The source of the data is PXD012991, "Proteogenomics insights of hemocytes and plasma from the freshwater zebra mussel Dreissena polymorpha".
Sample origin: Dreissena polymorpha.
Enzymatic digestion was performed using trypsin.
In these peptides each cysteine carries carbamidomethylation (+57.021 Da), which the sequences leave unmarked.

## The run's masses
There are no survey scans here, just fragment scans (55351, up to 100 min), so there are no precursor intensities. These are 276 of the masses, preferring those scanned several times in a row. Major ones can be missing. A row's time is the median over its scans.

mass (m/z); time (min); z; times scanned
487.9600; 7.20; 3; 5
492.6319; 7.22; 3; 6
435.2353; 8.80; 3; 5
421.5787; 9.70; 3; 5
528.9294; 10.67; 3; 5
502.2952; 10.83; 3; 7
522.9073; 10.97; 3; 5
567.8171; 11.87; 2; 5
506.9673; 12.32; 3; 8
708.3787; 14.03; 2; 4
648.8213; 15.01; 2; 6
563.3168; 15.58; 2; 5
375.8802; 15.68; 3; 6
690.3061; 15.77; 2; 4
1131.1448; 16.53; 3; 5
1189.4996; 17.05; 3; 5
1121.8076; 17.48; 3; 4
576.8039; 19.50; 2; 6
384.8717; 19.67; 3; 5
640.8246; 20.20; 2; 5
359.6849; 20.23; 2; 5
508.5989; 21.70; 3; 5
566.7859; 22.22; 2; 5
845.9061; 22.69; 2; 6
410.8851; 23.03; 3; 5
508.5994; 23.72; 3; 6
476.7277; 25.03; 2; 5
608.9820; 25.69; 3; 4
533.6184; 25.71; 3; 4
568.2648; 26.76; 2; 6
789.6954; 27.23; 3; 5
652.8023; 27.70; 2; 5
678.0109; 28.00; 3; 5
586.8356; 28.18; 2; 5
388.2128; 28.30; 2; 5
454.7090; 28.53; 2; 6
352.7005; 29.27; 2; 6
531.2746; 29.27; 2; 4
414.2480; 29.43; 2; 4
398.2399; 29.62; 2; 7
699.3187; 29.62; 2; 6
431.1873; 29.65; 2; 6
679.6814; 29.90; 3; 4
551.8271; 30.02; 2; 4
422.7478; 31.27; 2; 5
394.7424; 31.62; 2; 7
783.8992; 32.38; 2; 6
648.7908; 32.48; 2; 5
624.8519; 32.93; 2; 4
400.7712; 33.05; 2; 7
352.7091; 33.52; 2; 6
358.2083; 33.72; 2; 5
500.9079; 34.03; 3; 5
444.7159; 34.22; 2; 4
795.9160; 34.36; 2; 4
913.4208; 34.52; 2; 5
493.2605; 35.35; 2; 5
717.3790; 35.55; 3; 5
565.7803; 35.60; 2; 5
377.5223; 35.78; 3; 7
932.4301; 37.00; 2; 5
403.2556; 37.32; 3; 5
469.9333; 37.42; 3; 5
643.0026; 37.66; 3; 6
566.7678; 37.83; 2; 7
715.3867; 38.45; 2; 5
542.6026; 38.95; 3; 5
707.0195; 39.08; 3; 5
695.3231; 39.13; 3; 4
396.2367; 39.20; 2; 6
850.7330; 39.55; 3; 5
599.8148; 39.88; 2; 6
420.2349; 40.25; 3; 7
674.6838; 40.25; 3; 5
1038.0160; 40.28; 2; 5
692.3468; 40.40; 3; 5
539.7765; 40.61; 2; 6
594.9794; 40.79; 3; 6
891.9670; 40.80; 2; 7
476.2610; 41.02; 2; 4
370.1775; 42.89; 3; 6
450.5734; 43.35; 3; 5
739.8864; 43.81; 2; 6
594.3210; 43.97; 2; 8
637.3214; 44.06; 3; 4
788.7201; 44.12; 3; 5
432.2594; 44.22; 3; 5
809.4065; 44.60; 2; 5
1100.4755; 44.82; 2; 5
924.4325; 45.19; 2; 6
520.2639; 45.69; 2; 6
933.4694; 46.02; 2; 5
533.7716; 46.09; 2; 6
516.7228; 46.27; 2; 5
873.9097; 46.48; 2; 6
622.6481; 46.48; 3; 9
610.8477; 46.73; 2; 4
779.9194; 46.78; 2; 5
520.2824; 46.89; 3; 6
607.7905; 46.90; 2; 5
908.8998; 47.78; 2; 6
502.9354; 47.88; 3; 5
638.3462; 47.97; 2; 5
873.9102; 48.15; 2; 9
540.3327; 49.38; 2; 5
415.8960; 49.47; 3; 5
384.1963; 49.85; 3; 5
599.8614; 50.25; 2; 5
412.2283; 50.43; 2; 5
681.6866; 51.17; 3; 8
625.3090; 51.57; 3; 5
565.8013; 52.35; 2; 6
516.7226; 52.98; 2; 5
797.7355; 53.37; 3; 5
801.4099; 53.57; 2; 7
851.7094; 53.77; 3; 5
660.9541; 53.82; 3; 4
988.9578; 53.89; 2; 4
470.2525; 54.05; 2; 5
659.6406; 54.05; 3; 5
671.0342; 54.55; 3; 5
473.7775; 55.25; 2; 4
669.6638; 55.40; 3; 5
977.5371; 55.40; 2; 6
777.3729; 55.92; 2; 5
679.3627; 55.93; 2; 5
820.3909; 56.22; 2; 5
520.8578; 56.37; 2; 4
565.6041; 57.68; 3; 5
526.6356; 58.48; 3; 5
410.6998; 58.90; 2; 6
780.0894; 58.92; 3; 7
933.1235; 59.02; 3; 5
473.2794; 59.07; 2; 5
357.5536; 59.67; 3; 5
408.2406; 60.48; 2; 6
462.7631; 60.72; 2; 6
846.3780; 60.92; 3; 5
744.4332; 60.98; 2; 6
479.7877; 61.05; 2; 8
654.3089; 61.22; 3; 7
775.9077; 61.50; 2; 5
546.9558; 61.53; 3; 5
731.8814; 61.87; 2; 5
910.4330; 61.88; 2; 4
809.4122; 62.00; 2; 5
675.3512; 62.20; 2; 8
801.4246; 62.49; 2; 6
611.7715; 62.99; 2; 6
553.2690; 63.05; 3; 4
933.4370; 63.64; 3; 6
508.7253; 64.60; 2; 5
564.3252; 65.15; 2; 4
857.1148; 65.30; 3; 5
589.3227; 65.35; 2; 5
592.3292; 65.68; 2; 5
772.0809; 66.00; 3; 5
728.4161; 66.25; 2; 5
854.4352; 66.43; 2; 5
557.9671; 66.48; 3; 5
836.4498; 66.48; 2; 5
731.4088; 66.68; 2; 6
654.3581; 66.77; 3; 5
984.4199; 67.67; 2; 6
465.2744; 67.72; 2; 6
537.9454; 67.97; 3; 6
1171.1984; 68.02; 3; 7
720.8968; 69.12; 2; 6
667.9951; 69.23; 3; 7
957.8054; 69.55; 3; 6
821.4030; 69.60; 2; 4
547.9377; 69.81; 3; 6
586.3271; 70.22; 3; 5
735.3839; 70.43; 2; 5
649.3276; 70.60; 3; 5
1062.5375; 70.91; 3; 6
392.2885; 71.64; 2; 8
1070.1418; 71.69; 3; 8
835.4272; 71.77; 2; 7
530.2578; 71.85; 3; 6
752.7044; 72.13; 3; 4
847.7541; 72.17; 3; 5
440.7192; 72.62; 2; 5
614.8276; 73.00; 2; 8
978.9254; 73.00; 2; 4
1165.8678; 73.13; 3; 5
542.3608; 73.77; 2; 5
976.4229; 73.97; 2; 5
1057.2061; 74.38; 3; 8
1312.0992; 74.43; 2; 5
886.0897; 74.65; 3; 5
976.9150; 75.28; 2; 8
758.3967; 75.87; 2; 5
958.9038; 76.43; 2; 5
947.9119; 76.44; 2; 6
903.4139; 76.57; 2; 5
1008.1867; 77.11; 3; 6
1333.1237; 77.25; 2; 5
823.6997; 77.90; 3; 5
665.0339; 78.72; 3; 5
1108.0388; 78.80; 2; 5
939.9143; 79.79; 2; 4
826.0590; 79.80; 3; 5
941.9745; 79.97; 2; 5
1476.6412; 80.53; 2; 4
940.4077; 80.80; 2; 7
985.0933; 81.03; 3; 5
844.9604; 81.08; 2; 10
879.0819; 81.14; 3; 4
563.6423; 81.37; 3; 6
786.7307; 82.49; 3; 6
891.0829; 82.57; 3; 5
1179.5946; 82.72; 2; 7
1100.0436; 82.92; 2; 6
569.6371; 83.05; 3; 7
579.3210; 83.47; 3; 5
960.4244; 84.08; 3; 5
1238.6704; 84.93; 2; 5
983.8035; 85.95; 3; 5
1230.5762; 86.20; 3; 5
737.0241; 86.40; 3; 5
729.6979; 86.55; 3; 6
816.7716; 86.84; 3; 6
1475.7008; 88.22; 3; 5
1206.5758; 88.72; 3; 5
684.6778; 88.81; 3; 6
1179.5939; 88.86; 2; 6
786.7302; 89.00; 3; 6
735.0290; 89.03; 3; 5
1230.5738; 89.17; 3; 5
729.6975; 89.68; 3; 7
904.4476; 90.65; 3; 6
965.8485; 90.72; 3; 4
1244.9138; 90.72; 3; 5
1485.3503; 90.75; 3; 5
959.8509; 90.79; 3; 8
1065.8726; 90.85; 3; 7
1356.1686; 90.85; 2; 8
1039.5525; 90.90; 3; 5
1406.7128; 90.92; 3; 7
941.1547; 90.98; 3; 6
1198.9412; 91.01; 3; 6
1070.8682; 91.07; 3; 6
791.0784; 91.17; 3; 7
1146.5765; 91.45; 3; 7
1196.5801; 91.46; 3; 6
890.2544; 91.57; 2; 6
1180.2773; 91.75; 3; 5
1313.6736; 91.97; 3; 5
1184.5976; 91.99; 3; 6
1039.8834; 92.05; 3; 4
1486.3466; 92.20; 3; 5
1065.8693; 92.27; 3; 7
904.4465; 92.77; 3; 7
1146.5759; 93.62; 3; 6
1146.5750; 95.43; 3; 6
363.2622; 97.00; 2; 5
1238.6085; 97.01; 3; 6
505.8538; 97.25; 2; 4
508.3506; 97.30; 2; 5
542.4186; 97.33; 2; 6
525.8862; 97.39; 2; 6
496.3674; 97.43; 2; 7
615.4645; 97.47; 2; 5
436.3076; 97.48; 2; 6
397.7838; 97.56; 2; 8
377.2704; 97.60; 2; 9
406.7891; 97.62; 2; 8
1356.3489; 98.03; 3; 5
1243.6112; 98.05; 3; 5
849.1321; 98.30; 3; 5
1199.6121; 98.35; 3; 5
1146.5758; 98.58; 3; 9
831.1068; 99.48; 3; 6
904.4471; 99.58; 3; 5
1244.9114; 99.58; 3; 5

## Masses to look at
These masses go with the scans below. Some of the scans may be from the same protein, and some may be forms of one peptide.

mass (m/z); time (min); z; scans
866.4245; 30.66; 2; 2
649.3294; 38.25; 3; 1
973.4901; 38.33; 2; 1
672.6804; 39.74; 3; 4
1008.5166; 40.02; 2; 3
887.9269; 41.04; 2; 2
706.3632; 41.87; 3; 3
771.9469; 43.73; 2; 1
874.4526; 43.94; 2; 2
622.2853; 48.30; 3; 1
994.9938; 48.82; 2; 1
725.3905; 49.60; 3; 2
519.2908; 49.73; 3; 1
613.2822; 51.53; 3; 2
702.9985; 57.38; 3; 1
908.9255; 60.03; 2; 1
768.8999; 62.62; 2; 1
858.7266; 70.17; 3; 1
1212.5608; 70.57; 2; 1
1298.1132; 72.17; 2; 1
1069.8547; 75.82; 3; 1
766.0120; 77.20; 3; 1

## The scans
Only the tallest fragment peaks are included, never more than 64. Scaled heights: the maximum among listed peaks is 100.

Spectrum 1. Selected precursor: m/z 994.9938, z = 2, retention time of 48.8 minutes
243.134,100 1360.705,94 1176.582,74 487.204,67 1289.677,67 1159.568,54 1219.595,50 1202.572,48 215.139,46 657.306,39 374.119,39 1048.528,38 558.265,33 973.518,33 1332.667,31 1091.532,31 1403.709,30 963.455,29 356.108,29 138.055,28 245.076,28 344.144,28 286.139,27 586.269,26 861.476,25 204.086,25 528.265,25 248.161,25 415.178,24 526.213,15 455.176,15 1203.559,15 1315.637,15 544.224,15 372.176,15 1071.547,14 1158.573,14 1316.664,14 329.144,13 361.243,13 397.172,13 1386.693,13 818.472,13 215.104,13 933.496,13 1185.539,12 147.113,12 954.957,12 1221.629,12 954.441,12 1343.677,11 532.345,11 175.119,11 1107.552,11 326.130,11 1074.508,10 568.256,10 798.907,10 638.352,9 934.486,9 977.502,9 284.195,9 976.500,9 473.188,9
Annotated peaks: y1+ at 147.113, y2+ at 248.161, y3+ at 361.243, y4+ at 532.345, y7+ at 861.476, y8+ at 976.500, y9+ at 1091.532, y10+ at 1219.595, y11+ at 1332.667, y12+ at 1403.709, b2+ at 243.134, b3+ at 372.176, b4+ at 487.204, b5+ at 586.269, b6+ at 657.306, y9-NH3+ at 1074.508, y10-NH3+ at 1202.572, y11-NH3+ at 1315.637, y12-NH3+ at 1386.693, b5-H2O+ at 568.256, a2+ at 215.139, internal VAI at 284.195, internal DVA at 286.139, internal EDV at 344.144, internal EED-H2O at 356.108, internal EED at 374.119, internal EEDV at 473.188, y8+ 13C at 977.502
Assignment: LEEDVAIQDDSNQK[+43.0058]LTK 90%

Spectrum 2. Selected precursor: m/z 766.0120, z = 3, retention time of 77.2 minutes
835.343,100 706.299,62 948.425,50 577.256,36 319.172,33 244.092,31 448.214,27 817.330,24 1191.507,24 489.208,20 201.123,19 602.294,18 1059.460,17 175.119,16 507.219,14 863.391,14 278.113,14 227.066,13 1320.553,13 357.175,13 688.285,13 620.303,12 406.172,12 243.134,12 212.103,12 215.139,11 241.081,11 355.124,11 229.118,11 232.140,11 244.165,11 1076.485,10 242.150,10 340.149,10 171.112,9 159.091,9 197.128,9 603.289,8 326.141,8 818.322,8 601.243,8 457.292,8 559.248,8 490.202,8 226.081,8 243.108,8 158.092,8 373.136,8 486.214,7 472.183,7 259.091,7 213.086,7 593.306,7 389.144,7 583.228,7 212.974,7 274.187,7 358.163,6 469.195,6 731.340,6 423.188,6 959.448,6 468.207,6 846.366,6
Annotated peaks: y1+ at 175.119, y2+ at 232.140, y3+ at 319.172, y4+ at 448.214, y5+ at 577.256, y6+ at 706.299, y7+ at 835.343, y8+ at 948.425, y9+ at 1076.485, y10+ at 1191.507, y11+ at 1320.553, b2+ at 278.113, b3+ at 406.172, b4+ at 507.219, b5+ at 620.303, b7+ at 863.391, y1-NH3+ at 158.092, y5-H2O+ at 559.248, y6-H2O+ at 688.285, y7-H2O+ at 817.330, y7-NH3+ at 818.322, y9-NH3+ at 1059.460, b3-NH3+ at 389.144, b4-H2O+ at 489.208, b5-H2O+ at 602.294, b6-NH3+ at 731.340, b7-NH3+ at 846.366, b8-NH3+ at 959.448, internal TI-H2O at 197.128, internal DL-CO at 201.123, internal TI at 215.139, internal DL at 229.118, internal EE-H2O at 241.081, internal IQ at 242.150, internal NQ at 243.108, internal LE at 243.134, internal QD at 244.092, internal EE at 259.091, internal DLE-H2O at 340.149, internal EDQ-H2O at 355.124, internal IQD at 357.175, internal DLE at 358.163, internal EDQ at 373.136
Assignment: YNQTIQDLEDQLEEEESGR 99%

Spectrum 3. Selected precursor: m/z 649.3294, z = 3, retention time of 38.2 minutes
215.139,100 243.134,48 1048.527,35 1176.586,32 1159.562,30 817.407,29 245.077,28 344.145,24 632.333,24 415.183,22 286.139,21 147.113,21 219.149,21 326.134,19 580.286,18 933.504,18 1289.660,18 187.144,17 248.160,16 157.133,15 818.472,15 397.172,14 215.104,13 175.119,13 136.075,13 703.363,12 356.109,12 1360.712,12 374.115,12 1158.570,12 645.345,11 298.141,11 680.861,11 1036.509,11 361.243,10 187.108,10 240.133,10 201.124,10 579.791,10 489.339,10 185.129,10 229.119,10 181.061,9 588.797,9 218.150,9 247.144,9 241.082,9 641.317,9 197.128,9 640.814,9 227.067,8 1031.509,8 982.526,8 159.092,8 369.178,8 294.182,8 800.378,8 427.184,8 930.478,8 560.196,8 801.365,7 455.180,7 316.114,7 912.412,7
Compared with scan 1, this peptide measures about 43.01 Da lighter. Shared peaks include that scan's b2+, y1+, y2+ and y3+. Shifted by that mass: that scan's y4+ to 489.339, y7+ to 818.472, y8+ to 933.504, y9+ to 1048.527, y10+ to 1176.586.
Annotated peaks: y1+ at 147.113, y2+ at 248.160, y3+ at 361.243, y4+ at 489.339, y7+ at 818.472, y8+ at 933.504, y9+ at 1048.527, y10+ at 1176.586, y10++ at 588.797, y11+ at 1289.660, y11++ at 645.345, y12+ at 1360.712, y12++ at 680.861, b2+ at 243.134, y9-NH3+ at 1031.509, y10-H2O+ at 1158.570, y10-NH3+ at 1159.562, y10-H2O++ at 579.791, y10-NH3++ at 580.286, a2+ at 215.139, internal AI-CO at 157.133, internal AI at 185.129, internal DV-CO at 187.108, internal DV at 215.104, internal ED-H2O at 227.067, internal ED at 245.077, internal DVA at 286.139, internal EDV-H2O at 326.134, internal EDV at 344.145, internal EDVA at 415.183
Assignment: LEEDVAIQDDSNQKLTK 99%

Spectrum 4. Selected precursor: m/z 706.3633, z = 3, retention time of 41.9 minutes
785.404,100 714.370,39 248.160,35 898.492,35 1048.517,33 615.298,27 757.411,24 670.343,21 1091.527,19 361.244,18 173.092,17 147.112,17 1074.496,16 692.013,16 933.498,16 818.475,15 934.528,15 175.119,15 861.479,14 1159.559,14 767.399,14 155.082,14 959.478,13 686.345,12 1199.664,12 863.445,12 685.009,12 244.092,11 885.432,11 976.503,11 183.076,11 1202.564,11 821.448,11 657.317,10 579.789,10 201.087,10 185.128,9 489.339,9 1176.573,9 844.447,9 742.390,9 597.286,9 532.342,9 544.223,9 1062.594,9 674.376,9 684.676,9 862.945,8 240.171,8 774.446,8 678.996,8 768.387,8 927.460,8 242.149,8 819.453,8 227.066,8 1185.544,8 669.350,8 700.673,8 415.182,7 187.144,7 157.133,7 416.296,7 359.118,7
Relative to scan 1, the neutral mass is about 128.10 Da heavier. Recurring here: that scan's y1+, y2+, y3+, y4+, y7+, y8+ and y9+. Shifted by that mass: that scan's b4+ to 615.298 (b5+ here), b5+ to 714.370 (b6+ here), b6+ to 785.404 (b7+ here).
Annotated peaks: y1+ at 147.112, y2+ at 248.160, y3+ at 361.244, y4+ at 532.342, y6+ at 774.446, y7+ at 861.479, y8+ at 976.503, y9+ at 1091.527, b5+ at 615.298, b6+ at 714.370, b7+ at 785.404, b8+ at 898.492, y7-NH3+ at 844.447, y8-NH3+ at 959.478, y9-NH3+ at 1074.496, y10-NH3+ at 1202.564, b5-H2O+ at 597.286, b7-H2O+ at 767.399, a7+ at 757.411, internal AI-CO at 157.133, internal AI at 185.128, internal IQ at 242.149, internal QD at 244.092, internal QDD at 359.118, internal EDVA at 415.182
Assignment: KLEEDVAIQDDSNQK[+43.0058]LTK 90%

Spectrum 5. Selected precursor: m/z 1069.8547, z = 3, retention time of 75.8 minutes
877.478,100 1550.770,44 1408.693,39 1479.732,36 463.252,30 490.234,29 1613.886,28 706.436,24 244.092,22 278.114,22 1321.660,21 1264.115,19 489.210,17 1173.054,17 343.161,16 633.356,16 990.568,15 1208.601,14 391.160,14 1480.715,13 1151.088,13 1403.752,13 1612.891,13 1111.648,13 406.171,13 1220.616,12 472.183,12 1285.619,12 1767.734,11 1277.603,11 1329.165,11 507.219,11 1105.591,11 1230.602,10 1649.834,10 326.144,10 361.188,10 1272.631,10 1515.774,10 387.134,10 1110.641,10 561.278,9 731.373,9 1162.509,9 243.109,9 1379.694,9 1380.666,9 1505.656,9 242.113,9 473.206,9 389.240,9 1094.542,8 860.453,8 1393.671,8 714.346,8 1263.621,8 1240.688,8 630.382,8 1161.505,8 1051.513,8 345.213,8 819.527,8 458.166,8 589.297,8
Annotated peaks: none made
Assignment: unassigned

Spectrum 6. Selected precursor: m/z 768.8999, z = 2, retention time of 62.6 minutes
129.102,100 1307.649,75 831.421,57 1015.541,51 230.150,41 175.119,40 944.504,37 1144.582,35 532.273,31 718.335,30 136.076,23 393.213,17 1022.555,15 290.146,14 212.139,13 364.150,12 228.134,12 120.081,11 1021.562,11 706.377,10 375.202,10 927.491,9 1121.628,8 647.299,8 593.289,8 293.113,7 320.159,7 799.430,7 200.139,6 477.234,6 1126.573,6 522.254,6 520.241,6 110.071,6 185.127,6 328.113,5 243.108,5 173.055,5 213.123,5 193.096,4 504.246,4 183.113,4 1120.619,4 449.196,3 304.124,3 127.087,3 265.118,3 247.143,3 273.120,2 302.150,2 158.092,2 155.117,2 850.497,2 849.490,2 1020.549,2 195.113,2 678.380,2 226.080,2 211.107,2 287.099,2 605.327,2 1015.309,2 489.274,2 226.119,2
Annotated peaks: y1+ at 175.119, y2+ at 290.146, y4+ at 532.273, y5+ at 647.299, y6+ at 718.335, y7+ at 831.421, y8+ at 944.504, y9+ at 1015.541, y10+ at 1144.582, y11+ at 1307.649, b2+ at 230.150, b3+ at 393.213, b4+ at 522.254, b5+ at 593.289, b6+ at 706.377, y1-NH3+ at 158.092, y2-NH3+ at 273.120, y10-H2O+ at 1126.573, b2-H2O+ at 212.139, b2-NH3+ at 213.123, b3-H2O+ at 375.202, b4-H2O+ at 504.246, a6+ at 678.380, internal AI at 185.127, internal YE-CO at 265.118, internal YE at 293.113, internal YEA at 364.150, internal YEAI at 477.234, immonium Y at 136.076
Assignment: TKYEAIIADLEDR 99%

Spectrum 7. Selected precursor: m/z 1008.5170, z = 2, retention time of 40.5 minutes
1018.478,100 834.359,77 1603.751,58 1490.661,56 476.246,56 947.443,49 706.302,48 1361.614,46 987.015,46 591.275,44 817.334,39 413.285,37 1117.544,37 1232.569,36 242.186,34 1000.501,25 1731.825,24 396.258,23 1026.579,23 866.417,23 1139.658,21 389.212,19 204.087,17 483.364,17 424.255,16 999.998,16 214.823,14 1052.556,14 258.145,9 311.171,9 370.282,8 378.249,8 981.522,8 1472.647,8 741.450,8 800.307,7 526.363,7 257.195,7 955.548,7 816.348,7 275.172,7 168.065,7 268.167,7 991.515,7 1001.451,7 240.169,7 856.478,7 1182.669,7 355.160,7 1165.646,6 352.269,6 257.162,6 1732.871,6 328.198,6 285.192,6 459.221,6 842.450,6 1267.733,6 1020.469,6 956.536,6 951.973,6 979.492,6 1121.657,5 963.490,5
Annotated peaks: y2+ at 275.172, y3+ at 389.212, y4+ at 476.246, y5+ at 591.275, y6+ at 706.302, y7+ at 834.359, y8+ at 947.443, y9+ at 1018.478, y10+ at 1117.544, y11+ at 1232.569, y12+ at 1361.614, y13+ at 1490.661, y14+ at 1603.751, y15+ at 1731.825, y15++ at 866.417, y16++ at 951.973, b2+ at 285.192, b3+ at 413.285, b4+ at 526.363, b10+ at 1182.669, y2-H2O+ at 257.162, y2-NH3+ at 258.145, y4-NH3+ at 459.221, y7-H2O+ at 816.348, y7-NH3+ at 817.334, y9-NH3+ at 1001.451, y13-H2O+ at 1472.647, b2-NH3+ at 268.167, b3-NH3+ at 396.258, b8-NH3+ at 981.522, b9-NH3+ at 1052.556, b10-NH3+ at 1165.646, a2+ at 257.195, precursor-NH3++ at 999.998, internal KL at 242.186, precursor-NH3++ 13C at 1000.501
Assignment: IK[+43.0058]KLEEDVAIQDDSNQK 85%

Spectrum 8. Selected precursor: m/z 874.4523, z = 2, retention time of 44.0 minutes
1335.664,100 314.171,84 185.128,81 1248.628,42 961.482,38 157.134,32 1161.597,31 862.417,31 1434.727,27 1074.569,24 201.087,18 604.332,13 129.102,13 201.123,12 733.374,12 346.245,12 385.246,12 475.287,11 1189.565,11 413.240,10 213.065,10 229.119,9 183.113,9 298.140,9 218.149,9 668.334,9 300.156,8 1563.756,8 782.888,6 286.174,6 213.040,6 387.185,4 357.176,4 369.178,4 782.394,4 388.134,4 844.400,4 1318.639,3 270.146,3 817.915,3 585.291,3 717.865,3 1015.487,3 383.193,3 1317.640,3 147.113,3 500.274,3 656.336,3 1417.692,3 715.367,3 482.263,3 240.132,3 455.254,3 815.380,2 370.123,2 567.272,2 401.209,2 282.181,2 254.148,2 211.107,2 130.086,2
Annotated peaks: y1+ at 147.113, y2+ at 218.149, y3+ at 346.245, y4+ at 475.287, y5+ at 604.332, y6+ at 733.374, y7+ at 862.417, y8+ at 961.482, y9+ at 1074.569, y10+ at 1161.597, y11+ at 1248.628, y12+ at 1335.664, y12++ at 668.334, y13+ at 1434.727, y13++ at 717.865, y14+ at 1563.756, y14++ at 782.394, y15++ at 817.915, b2+ at 185.128, b3+ at 314.171, b4+ at 413.240, b5+ at 500.274, y1-H2O+ at 129.102, y1-NH3+ at 130.086, y2-NH3+ at 201.123, y6-H2O+ at 715.367, y7-H2O+ at 844.400, y12-H2O+ at 1317.640, y12-NH3+ at 1318.639, y13-NH3+ at 1417.692, b5-H2O+ at 482.263, a2+ at 157.134, a3+ at 286.174, a4+ at 385.246, internal AE at 201.087, internal EV-H2O at 211.107, internal EV at 229.119, internal AEV at 300.156, internal EEK-H2O at 369.178, internal EEE-H2O at 370.123, internal EEK at 387.185, internal EEE at 388.134
Assignment: LAEVSSSLVEEEEKAK 99%

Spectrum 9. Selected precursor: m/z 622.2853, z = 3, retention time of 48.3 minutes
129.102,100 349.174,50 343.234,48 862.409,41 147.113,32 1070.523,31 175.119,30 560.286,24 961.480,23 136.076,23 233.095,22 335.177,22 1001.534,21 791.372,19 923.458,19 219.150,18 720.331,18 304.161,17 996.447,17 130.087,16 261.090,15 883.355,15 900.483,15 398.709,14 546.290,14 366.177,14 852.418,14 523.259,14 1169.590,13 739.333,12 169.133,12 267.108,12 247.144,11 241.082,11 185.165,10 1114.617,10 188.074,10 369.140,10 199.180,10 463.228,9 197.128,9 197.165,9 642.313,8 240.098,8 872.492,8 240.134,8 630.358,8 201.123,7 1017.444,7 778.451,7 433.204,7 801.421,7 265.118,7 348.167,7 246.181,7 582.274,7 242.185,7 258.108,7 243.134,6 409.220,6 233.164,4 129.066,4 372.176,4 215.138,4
Annotated peaks: none made
Assignment: not identified

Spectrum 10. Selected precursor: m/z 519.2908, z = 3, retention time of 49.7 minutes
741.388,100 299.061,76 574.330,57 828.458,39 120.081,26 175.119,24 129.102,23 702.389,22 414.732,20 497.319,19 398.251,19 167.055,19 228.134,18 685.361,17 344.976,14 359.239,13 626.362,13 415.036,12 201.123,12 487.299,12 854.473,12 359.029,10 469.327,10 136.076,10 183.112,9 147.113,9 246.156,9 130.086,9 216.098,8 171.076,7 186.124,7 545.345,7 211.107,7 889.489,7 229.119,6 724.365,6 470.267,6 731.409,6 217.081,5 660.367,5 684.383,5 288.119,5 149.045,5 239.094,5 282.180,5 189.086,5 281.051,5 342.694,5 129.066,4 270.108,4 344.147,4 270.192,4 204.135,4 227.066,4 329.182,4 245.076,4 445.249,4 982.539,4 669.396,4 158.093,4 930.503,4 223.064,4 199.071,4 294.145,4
Annotated peaks: y1+ at 175.119, y2+ at 246.156, y3+ at 359.239, y4+ at 487.299, y5+ at 574.330, y6+ at 702.389, y8+ at 930.503, b2+ at 270.192, b3+ at 398.251, b4+ at 497.319, b5+ at 626.362, b6+ at 741.388, b7+ at 854.473, b8+ at 982.539, y1-NH3+ at 158.093, y4-NH3+ at 470.267, y6-H2O+ at 684.383, y6-NH3+ at 685.361, y6-H2O++ at 342.694, b6-NH3+ at 724.365, a4+ at 469.327, internal VE-CO at 201.123, internal VE-H2O at 211.107, internal QS at 216.098, internal ED-CO at 217.081, internal ED-H2O at 227.066, internal QV at 228.134, internal VE at 229.119, internal ED at 245.076, internal LQS at 329.182, internal VED at 344.147
Assignment: RLQVEDLQSQLAR 99%

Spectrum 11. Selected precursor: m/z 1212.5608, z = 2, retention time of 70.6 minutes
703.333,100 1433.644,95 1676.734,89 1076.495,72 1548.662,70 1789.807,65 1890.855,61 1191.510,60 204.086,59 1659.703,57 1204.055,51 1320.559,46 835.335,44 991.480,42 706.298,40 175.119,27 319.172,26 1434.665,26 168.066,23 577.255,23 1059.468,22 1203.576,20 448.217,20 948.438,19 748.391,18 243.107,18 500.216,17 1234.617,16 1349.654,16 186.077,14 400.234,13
Relative to scan 2, this peptide measures about 128.09 Da heavier. Shared peaks include scan 2's y4+, y5+, y6+, y7+, y8+, y9+, y10+ and y11+. Shifted by that mass: that scan's b5+ to 748.391 (b6+ here), b7+ to 991.480 (b8+ here).
Annotated peaks: y1+ at 175.119, y3+ at 319.172, y4+ at 448.217, y5+ at 577.255, y6+ at 706.298, y7+ at 835.335, y8+ at 948.438, y9+ at 1076.495, y10+ at 1191.510, y11+ at 1320.559, y12+ at 1433.644, y13+ at 1548.662, y14+ at 1676.734, y15+ at 1789.807, y16+ at 1890.855, b6+ at 748.391, b8+ at 991.480, y9-NH3+ at 1059.468, y14-NH3+ at 1659.703, precursor-H2O++ at 1203.576, precursor-NH3++ at 1204.055, internal NQ at 243.107
Assignment: KYNQTIQDLEDQLEEEESGR 99%

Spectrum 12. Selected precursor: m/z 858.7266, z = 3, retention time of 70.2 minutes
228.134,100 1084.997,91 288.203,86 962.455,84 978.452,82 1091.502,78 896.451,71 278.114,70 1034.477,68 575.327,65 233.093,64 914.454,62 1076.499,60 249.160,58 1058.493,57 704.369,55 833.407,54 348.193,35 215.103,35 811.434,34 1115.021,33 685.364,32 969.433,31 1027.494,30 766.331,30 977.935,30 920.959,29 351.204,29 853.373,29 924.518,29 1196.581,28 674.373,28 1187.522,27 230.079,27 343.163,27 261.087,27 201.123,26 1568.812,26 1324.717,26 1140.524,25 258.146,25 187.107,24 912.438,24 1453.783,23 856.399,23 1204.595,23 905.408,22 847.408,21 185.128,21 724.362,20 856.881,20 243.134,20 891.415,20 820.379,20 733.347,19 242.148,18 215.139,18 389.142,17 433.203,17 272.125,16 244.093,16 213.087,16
Annotated peaks: y5+ at 575.327, y6+ at 704.369, y7+ at 833.407, y8+ at 962.455, y9+ at 1091.502, y14++ at 856.399, y16++ at 977.935, y17++ at 1034.477, y18++ at 1084.997, b2+ at 278.114, y2-NH3+ at 258.146, y19-NH3++ at 1140.524, b2-NH3+ at 261.087, b3-NH3+ at 389.142
Assignment: YNQTIQDLEDQLEEEESGRQK plus a sodium ion in place of a proton (+21.982 Da), site not determined 90%

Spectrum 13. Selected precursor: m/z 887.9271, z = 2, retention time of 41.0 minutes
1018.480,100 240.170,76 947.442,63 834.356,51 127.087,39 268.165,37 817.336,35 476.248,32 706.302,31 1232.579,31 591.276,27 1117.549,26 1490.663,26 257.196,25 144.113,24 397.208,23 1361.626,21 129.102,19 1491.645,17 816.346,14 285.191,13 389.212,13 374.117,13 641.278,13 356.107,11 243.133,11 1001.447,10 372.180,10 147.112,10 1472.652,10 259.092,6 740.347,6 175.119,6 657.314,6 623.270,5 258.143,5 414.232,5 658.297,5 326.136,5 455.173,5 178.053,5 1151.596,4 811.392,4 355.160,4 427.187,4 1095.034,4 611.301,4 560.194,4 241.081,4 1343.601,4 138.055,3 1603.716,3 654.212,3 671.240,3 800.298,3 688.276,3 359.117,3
Compared with scan 7, this peptide measures about 241.18 Da lighter. Shared peaks include that scan's y6+, y7+, y8+, y9+, y10+, y11+, y12+ and y13+. Moved by the same mass: that scan's b4+ to 285.191 (b2+ here).
Annotated peaks: y1+ at 147.112, y3+ at 389.212, y4+ at 476.248, y5+ at 591.276, y6+ at 706.302, y7+ at 834.356, y8+ at 947.442, y9+ at 1018.480, y10+ at 1117.549, y11+ at 1232.579, y12+ at 1361.626, y13+ at 1490.663, y14+ at 1603.716, b2+ at 285.191, b3+ at 414.232, b5+ at 658.297, y1-H2O+ at 129.102, y2-NH3+ at 258.143, y7-H2O+ at 816.346, y7-NH3+ at 817.336, y9-NH3+ at 1001.447, y12-H2O+ at 1343.601, y13-H2O+ at 1472.652, b2-NH3+ at 268.165, b3-NH3+ at 397.208, b5-NH3+ at 641.278, b6-NH3+ at 740.347, b7-NH3+ at 811.392, a1+ at 144.113, a2+ at 257.196, internal EE-H2O at 241.081, internal LE at 243.133, internal EE at 259.092, internal EED-H2O at 356.107, internal QDD at 359.117, internal LEE at 372.180, internal EED at 374.117
Assignment: K[+43.0058]LEEDVAIQDDSNQK 90%

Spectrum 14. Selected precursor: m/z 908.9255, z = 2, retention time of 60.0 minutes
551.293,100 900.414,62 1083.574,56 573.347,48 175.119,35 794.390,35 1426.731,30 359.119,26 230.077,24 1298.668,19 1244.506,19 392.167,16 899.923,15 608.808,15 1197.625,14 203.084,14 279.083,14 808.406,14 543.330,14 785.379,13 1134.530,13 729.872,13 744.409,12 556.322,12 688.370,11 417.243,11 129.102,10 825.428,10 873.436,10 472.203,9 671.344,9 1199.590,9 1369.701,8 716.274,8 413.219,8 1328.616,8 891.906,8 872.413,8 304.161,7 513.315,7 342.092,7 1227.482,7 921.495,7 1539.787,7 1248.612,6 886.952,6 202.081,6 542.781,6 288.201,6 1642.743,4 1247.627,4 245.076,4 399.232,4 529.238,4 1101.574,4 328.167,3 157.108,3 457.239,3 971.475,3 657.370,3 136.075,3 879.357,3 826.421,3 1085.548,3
Annotated peaks: y1+ at 175.119, y2+ at 304.161, y4+ at 573.347, y5+ at 688.370, y6+ at 825.428, y8+ at 1101.574, y8++ at 551.293, y9++ at 608.808, y11++ at 729.872, y12++ at 794.390, b2+ at 230.077, b3+ at 359.119, b4+ at 472.203, b6+ at 716.274, b10+ at 1244.506, b13+ at 1642.743, y1-H2O+ at 157.108, y4-NH3+ at 556.322, y5-NH3+ at 671.344, y6-NH3+ at 808.406, y7-NH3+ at 921.495, y8-H2O+ at 1083.574, y8-NH3++ at 542.781, y9-NH3+ at 1199.590, y10-NH3+ at 1328.616, y12-H2O++ at 785.379, b3-NH3+ at 342.092, b10-NH3+ at 1227.482, a2+ at 202.081, precursor-H2O++ at 899.923, precursor-NH3++ at 900.414, internal DE at 245.076, internal IRE at 399.232, internal DYLH at 529.238, immonium Y at 136.075
Assignment: NDELEDYLHDIRER 99%
Likely interfering peptide: M[+15.9949]MLGATNPLESNPGTIR (2+, m/z 909.44): b2+ at 279.083, y2+ at 288.201, b3+ at 392.167, y6+ at 657.370, y8+ at 873.436, y11+ at 1197.625, y12+ at 1298.668, y13+ at 1369.701, y14+ at 1426.731

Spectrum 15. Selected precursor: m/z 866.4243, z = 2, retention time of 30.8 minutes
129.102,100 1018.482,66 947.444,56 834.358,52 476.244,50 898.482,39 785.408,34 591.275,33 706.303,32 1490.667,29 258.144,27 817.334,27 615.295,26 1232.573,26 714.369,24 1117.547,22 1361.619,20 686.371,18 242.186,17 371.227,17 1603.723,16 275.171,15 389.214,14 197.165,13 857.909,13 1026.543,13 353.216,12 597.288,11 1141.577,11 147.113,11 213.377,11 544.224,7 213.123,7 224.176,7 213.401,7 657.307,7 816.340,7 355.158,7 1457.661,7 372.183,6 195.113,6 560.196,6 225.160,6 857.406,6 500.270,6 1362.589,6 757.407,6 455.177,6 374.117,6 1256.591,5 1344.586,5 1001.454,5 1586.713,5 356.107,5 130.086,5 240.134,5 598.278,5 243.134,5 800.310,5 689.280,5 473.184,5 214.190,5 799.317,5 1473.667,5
Compared with scan 13, this peptide measures about 43.01 Da lighter. Recurring here: scan 13's y7+, y8+, y9+, y10+, y11+, y12+, y13+ and y14+. Moved by the same mass: that scan's b2+ to 242.186, b3+ to 371.227, b5+ to 615.295.
Annotated peaks: y1+ at 147.113, y2+ at 275.171, y3+ at 389.214, y4+ at 476.244, y5+ at 591.275, y6+ at 706.303, y7+ at 834.358, y8+ at 947.444, y9+ at 1018.482, y10+ at 1117.547, y11+ at 1232.573, y12+ at 1361.619, y13+ at 1490.667, y14+ at 1603.723, b2+ at 242.186, b3+ at 371.227, b4+ at 500.270, b5+ at 615.295, b6+ at 714.369, b7+ at 785.408, b8+ at 898.482, b9+ at 1026.543, b10+ at 1141.577, b11+ at 1256.591, b13+ at 1457.661, y1-H2O+ at 129.102, y1-NH3+ at 130.086, y2-NH3+ at 258.144, y3-NH3+ at 372.183, y6-NH3+ at 689.280, y7-H2O+ at 816.340, y7-NH3+ at 817.334, y9-NH3+ at 1001.454, y12-NH3+ at 1344.586, y14-NH3+ at 1586.713, b2-H2O+ at 224.176, b2-NH3+ at 225.160, b3-H2O+ at 353.216, b5-H2O+ at 597.288, b5-NH3+ at 598.278, a2+ at 214.190, a6+ at 686.371, a7+ at 757.407, precursor-H2O++ at 857.406, precursor-NH3++ at 857.909, internal LE at 243.134, internal EED-H2O at 356.107, internal EED at 374.117, internal EEDV at 473.184
Assignment: KLEEDVAIQDDSNQK 99%

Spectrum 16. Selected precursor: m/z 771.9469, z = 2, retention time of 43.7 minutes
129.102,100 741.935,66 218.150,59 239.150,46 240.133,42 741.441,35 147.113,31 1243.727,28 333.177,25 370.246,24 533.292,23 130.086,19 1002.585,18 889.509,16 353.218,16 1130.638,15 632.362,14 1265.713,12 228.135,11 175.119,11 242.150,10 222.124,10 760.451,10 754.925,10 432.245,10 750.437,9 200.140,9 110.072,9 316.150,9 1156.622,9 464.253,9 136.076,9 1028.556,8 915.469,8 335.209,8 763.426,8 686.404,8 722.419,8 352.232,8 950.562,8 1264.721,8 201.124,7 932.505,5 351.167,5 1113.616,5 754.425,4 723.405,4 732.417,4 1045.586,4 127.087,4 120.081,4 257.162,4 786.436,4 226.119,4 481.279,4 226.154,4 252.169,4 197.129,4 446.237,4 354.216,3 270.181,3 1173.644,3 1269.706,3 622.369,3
Annotated peaks: none made
Assignment: unknown

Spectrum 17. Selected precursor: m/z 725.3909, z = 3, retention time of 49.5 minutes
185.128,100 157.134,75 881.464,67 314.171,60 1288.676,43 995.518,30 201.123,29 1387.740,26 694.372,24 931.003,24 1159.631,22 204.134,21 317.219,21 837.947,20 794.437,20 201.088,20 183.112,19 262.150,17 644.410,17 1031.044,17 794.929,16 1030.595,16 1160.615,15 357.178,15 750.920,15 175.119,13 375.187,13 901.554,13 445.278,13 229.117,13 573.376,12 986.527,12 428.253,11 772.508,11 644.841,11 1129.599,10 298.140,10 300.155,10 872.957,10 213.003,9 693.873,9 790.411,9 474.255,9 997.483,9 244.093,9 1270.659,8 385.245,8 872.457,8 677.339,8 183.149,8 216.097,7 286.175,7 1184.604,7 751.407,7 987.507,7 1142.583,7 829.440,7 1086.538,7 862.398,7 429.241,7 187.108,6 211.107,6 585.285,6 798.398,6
Relative to scan 8, the neutral mass is about 426.26 Da heavier. Shared peaks include that scan's b2+ and b3+. Moved by the same mass: that scan's y1+ to 573.376 (y5+ here), y2+ to 644.410 (y6+ here), y3+ to 772.508 (y7+ here), y4+ to 901.554 (y8+ here), y5+ to 1030.595 (y9+ here).
Annotated peaks: y2+ at 204.134, y3+ at 317.219, y4+ at 445.278, y5+ at 573.376, y6+ at 644.410, y7+ at 772.508, y8+ at 901.554, y9+ at 1030.595, y10+ at 1159.631, y11+ at 1288.676, y11++ at 644.841, y12+ at 1387.740, y12++ at 694.372, y13++ at 750.920, y14++ at 794.437, y15++ at 837.947, y16++ at 881.464, y17++ at 931.003, y18++ at 995.518, y19++ at 1031.044, b2+ at 185.128, b3+ at 314.171, y2-NH3+ at 187.108, y4-NH3+ at 428.253, y11-H2O+ at 1270.659, y15-NH3++ at 829.440, y16-H2O++ at 872.457, y16-NH3++ at 872.957, y18-H2O++ at 986.527, a2+ at 157.134, a3+ at 286.175, internal SL-H2O at 183.112, internal AE at 201.088, internal SL at 201.123, internal EV-H2O at 211.107, internal EV at 229.117, internal AEV at 300.155, internal SSSL at 375.187
Assignment: LAEVSSSLVEEEEKAKQLGK 99%

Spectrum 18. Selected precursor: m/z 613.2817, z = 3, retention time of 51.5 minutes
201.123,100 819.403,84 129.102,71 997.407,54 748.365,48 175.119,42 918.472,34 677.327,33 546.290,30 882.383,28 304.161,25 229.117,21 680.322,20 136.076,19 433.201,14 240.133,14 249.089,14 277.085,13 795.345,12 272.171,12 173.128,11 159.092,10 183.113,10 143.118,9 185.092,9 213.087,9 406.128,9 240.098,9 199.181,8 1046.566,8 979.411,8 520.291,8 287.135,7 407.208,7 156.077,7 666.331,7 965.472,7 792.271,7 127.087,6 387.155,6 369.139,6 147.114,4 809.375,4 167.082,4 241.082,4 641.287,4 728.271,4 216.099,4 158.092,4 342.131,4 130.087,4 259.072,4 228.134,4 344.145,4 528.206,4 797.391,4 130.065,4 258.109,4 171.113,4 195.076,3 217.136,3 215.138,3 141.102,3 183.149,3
Annotated peaks: y1+ at 175.119, y2+ at 304.161, y3+ at 433.201, y4+ at 546.290, y5+ at 677.327, y6+ at 748.365, y7+ at 819.403, y8+ at 918.472, y9+ at 1046.566, b2+ at 277.085, b3+ at 406.128, b6+ at 792.271, y1-NH3+ at 158.092, y2-NH3+ at 287.135, b2-CH4SO+ at 213.087, b2-H2O+ at 259.072, b3-CH4SO+ at 342.131, b6-CH4SO+ at 728.271, a2+ at 249.089
Assignment: M[+15.9949]EEQEEKVAAMLEER 99%

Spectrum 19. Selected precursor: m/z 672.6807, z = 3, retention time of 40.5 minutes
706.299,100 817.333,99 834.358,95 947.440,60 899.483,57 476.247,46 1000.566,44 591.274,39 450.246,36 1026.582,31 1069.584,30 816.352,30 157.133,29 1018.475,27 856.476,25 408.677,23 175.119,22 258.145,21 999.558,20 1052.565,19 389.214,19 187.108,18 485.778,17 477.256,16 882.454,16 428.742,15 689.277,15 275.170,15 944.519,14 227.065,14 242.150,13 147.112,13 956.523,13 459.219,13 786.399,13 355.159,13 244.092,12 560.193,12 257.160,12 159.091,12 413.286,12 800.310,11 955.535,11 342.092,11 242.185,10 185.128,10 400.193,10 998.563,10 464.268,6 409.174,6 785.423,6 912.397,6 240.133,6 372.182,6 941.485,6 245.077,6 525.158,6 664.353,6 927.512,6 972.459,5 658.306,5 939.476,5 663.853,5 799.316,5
Same neutral mass as scan 7, at another charge and at about the same time. A modification may sit on another residue here, which would move the fragments between the two sites. Recurring here: that scan's y2+, y3+, y4+, y5+, y6+, y7+, y8+ and y9+.
Annotated peaks: y1+ at 147.112, y2+ at 275.170, y3+ at 389.214, y4+ at 476.247, y5+ at 591.274, y6+ at 706.299, y7+ at 834.358, y8+ at 947.440, y9+ at 1018.475, b2+ at 242.185, b3+ at 413.286, b7+ at 899.483, b7++ at 450.246, b8+ at 998.563, b9+ at 1069.584, y2-H2O+ at 257.160, y2-NH3+ at 258.145, y3-NH3+ at 372.182, y4-NH3+ at 459.219, y6-NH3+ at 689.277, y7-H2O+ at 816.352, y7-NH3+ at 817.333, y7-H2O++ at 408.677, y7-NH3++ at 409.174, b7-NH3+ at 882.454, b9-NH3+ at 1052.565, internal AI-CO at 157.133, internal AI at 185.128, internal ED-H2O at 227.065, internal IQ at 242.150, internal QD at 244.092, internal ED at 245.077
Assignment: IKK[+43.0058]LEEDVAIQDDSNQK 85%; alternatively IK[+43.0058]KLEEDVAIQDDSNQK 5%
The site of the modification is ambiguous.

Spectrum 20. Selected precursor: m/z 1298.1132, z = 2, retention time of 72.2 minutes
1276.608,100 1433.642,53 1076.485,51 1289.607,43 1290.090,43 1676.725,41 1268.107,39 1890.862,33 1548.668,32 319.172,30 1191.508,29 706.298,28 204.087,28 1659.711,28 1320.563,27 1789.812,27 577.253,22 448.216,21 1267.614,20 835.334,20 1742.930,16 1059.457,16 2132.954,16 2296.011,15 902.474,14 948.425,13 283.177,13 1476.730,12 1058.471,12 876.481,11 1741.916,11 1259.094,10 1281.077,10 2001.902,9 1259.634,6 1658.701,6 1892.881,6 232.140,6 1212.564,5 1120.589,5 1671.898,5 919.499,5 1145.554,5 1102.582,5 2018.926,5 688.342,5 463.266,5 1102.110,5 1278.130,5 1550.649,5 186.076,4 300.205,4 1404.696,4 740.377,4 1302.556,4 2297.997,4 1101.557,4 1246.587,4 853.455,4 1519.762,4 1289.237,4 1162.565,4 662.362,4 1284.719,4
Compared with scan 11, the neutral mass is about 171.10 Da heavier. The peaks in common include that scan's y9+, y10+, y11+, y12+, y13+, y14+, y15+ and y16+. Moved by the same mass: scan 11's b6+ to 919.499 (b7+ here), b8+ to 1162.565 (b9+ here).
Annotated peaks: y2+ at 232.140, y3+ at 319.172, y4+ at 448.216, y5+ at 577.253, y6+ at 706.298, y7+ at 835.334, y8+ at 948.425, y9+ at 1076.485, y10+ at 1191.508, y11+ at 1320.563, y12+ at 1433.642, y13+ at 1548.668, y14+ at 1676.725, y15+ at 1789.812, y16+ at 1890.862, y18+ at 2132.954, y19+ at 2296.011, y20++ at 1212.564, b2+ at 300.205, b3+ at 463.266, b7+ at 919.499, b9+ at 1162.565, b11+ at 1404.696, b12+ at 1519.762, b16+ at 2018.926, y9-H2O+ at 1058.471, y9-NH3+ at 1059.457, y11-H2O+ at 1302.556, y14-H2O+ at 1658.701, y14-NH3+ at 1659.711, b2-NH3+ at 283.177, b5-NH3+ at 688.342, b7-NH3+ at 902.474, b9-NH3+ at 1145.554, b16-NH3+ at 2001.902, precursor-NH3++ at 1289.607
Assignment: [+43.0058]-KKYNQTIQDLEDQLEEEESGR 85%; alternatively KK[+43.0058]YNQTIQDLEDQLEEEESGR 5%
The site of the modification is ambiguous.

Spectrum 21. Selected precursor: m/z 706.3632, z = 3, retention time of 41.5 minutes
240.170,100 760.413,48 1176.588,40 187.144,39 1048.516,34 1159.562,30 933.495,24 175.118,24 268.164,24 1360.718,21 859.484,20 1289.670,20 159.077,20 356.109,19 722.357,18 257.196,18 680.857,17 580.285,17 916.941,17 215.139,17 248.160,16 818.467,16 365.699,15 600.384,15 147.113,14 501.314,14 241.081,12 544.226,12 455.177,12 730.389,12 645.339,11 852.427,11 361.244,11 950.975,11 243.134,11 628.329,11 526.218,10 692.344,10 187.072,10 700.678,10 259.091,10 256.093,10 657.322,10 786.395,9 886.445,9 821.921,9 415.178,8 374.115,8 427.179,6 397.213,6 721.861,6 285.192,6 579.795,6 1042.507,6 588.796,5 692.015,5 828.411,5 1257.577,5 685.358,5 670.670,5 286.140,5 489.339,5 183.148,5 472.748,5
The same precursor as scan 4 and at about the same time. A modification may sit on another residue here, which would move the fragments between the two sites. Shared peaks include scan 4's y1+, y2+ and y3+.
Annotated peaks: y1+ at 147.113, y2+ at 248.160, y3+ at 361.244, y4+ at 489.339, y7+ at 818.467, y8+ at 933.495, y9+ at 1048.516, y10+ at 1176.588, y10++ at 588.796, y11+ at 1289.670, y11++ at 645.339, y12+ at 1360.718, y12++ at 680.857, y13++ at 730.389, y15++ at 852.427, y16++ at 916.941, b2+ at 285.192, b7+ at 828.411, y10-NH3+ at 1159.562, y10-H2O++ at 579.795, y10-NH3++ at 580.285, b2-NH3+ at 268.164, b3-NH3+ at 397.213, a2+ at 257.196, precursor-NH3+++ at 700.678, internal LT-CO at 187.144, internal LT at 215.139, internal EE-H2O at 241.081, internal LE at 243.134, internal EE at 259.091, internal DVA at 286.140, internal EDVA at 415.178
Assignment: K[+43.0058]LEEDVAIQDDSNQKLTK 85%

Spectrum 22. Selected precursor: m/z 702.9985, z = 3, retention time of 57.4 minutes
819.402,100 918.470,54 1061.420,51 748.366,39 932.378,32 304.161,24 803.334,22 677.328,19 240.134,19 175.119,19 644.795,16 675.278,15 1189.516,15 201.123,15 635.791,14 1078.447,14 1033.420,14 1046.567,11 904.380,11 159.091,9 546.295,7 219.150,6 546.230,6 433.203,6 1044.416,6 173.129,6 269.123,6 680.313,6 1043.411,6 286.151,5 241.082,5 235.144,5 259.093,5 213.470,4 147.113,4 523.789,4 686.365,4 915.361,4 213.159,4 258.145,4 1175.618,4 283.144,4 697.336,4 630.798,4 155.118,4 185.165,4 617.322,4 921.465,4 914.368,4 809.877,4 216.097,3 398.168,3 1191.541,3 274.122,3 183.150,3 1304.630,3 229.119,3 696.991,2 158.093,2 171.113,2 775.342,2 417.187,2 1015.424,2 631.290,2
Against scan 18, this peptide measures about 269.15 Da heavier. Recurring here: that scan's y1+, y2+, y3+, y5+, y6+, y7+, y8+ and y9+. Moved by the same mass: that scan's b2+ to 546.230 (b4+ here), b3+ to 675.278 (b5+ here), b6+ to 1061.420 (b8+ here).
Annotated peaks: y1+ at 175.119, y2+ at 304.161, y3+ at 433.203, y5+ at 677.328, y6+ at 748.366, y7+ at 819.402, y8+ at 918.470, y9+ at 1046.567, y9++ at 523.789, y10+ at 1175.618, b2+ at 286.151, b3+ at 417.187, b4+ at 546.230, b5+ at 675.278, b6+ at 803.334, b7+ at 932.378, b8+ at 1061.420, b9+ at 1189.516, b10++ at 644.795, b11++ at 680.313, y1-NH3+ at 158.093, b2-NH3+ at 269.123, b7-H2O+ at 914.368, b8-H2O+ at 1043.411, b10-H2O++ at 635.791, a6+ at 775.342, a7+ at 904.380, a8+ at 1033.420, precursor-H2O+++ at 696.991, internal VA at 171.113, internal EK-H2O at 240.134, internal EE-H2O at 241.082, internal EK at 258.145, internal EE at 259.093, internal AAM at 274.122, b8-H2O+ 13C at 1044.416
Assignment: ERMEEQEEKVAAMLEER 99%

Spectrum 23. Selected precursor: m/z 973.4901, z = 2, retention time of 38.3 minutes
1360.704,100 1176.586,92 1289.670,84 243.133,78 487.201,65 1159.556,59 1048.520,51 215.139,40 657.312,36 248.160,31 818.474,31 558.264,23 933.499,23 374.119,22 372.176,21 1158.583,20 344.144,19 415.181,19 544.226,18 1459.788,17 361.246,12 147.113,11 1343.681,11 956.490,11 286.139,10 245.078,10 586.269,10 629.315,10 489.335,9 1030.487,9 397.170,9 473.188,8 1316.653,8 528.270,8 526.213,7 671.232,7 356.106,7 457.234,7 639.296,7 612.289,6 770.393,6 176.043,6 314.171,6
The same neutral mass as scan 3, in a different charge state and at about the same time. The peaks in common include scan 3's y3+, y4+, y7+, y8+, y9+, y10+, y11+ and y12+.
Annotated peaks: y1+ at 147.113, y2+ at 248.160, y3+ at 361.246, y4+ at 489.335, y7+ at 818.474, y8+ at 933.499, y9+ at 1048.520, y10+ at 1176.586, y11+ at 1289.670, y12+ at 1360.704, y13+ at 1459.788, b2+ at 243.133, b3+ at 372.176, b4+ at 487.201, b5+ at 586.269, b6+ at 657.312, b7+ at 770.393, y10-H2O+ at 1158.583, y10-NH3+ at 1159.556, y12-NH3+ at 1343.681, b6-H2O+ at 639.296, a2+ at 215.139, a6+ at 629.315, internal ED at 245.078, internal DVA at 286.139, internal EDV at 344.144, internal EED-H2O at 356.106, internal EED at 374.119, internal EDVA at 415.181, internal EEDV at 473.188
Assignment: LEEDVAIQDDSNQKLTK 99%

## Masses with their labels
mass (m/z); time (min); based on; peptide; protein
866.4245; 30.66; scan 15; KLEEDVAIQDDSNQK; Myosin motor domain-containing protein (A0A9D4RDQ0)
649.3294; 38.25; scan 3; LEEDVAIQDDSNQKLTK; Myosin motor domain-containing protein (A0A9D4RDQ0)
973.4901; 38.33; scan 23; LEEDVAIQDDSNQKLTK; Myosin motor domain-containing protein (A0A9D4RDQ0)
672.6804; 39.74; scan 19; IKK[+43.0058]LEEDVAIQDDSNQK (site uncertain); Myosin motor domain-containing protein (A0A9D4RDQ0)
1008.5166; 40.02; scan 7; IK[+43.0058]KLEEDVAIQDDSNQK; Myosin motor domain-containing protein (A0A9D4RDQ0)
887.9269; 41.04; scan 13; K[+43.0058]LEEDVAIQDDSNQK; Myosin motor domain-containing protein (A0A9D4RDQ0)
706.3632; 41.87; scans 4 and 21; KLEEDVAIQDDSNQK[+43.0058]LTK; Myosin motor domain-containing protein (A0A9D4RDQ0)
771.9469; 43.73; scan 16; unknown; -
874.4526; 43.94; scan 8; LAEVSSSLVEEEEKAK; Myosin motor domain-containing protein (A0A9D4RDQ0)
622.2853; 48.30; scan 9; unknown; -
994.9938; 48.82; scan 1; LEEDVAIQDDSNQK[+43.0058]LTK; Myosin motor domain-containing protein (A0A9D4RDQ0)
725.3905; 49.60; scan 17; LAEVSSSLVEEEEKAKQLGK; Myosin motor domain-containing protein (A0A9D4RDQ0)
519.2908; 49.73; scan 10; RLQVEDLQSQLAR; Myosin motor domain-containing protein (A0A9D4RDQ0)
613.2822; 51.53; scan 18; M[+15.9949]EEQEEKVAAMLEER; Myosin motor domain-containing protein (A0A9D4RDQ0)
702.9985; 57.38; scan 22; ERMEEQEEKVAAMLEER; Myosin motor domain-containing protein (A0A9D4RDQ0)
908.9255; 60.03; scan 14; NDELEDYLHDIRER; Myosin motor domain-containing protein (A0A9D4RDQ0)
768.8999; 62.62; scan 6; TKYEAIIADLEDR; Myosin motor domain-containing protein (A0A9D4RDQ0)
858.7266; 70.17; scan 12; YNQTIQDLEDQLEEEESGRQK with a sodium ion in place of a proton (+21.982 Da) (unlocalised); Myosin motor domain-containing protein (A0A9D4RDQ0)
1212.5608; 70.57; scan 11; KYNQTIQDLEDQLEEEESGR; Myosin motor domain-containing protein (A0A9D4RDQ0)
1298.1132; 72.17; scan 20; [+43.0058]-KKYNQTIQDLEDQLEEEESGR (site uncertain); Myosin motor domain-containing protein (A0A9D4RDQ0)
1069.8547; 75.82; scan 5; unknown; -
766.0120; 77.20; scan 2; YNQTIQDLEDQLEEEESGR; Myosin motor domain-containing protein (A0A9D4RDQ0)

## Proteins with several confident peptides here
- Scans 1, 2, 3, 4, 6, 7, 8, 10, 11, 12, 13, 14, 15, 17, 18, 19, 20, 21, 22 and 23: 15 peptides of Myosin motor domain-containing protein (DPMN_026642, A0A9D4RDQ0). These scans cover residues 810-861, 873-892, 901-920, 923-935 and 968-980 of its 1856 residues.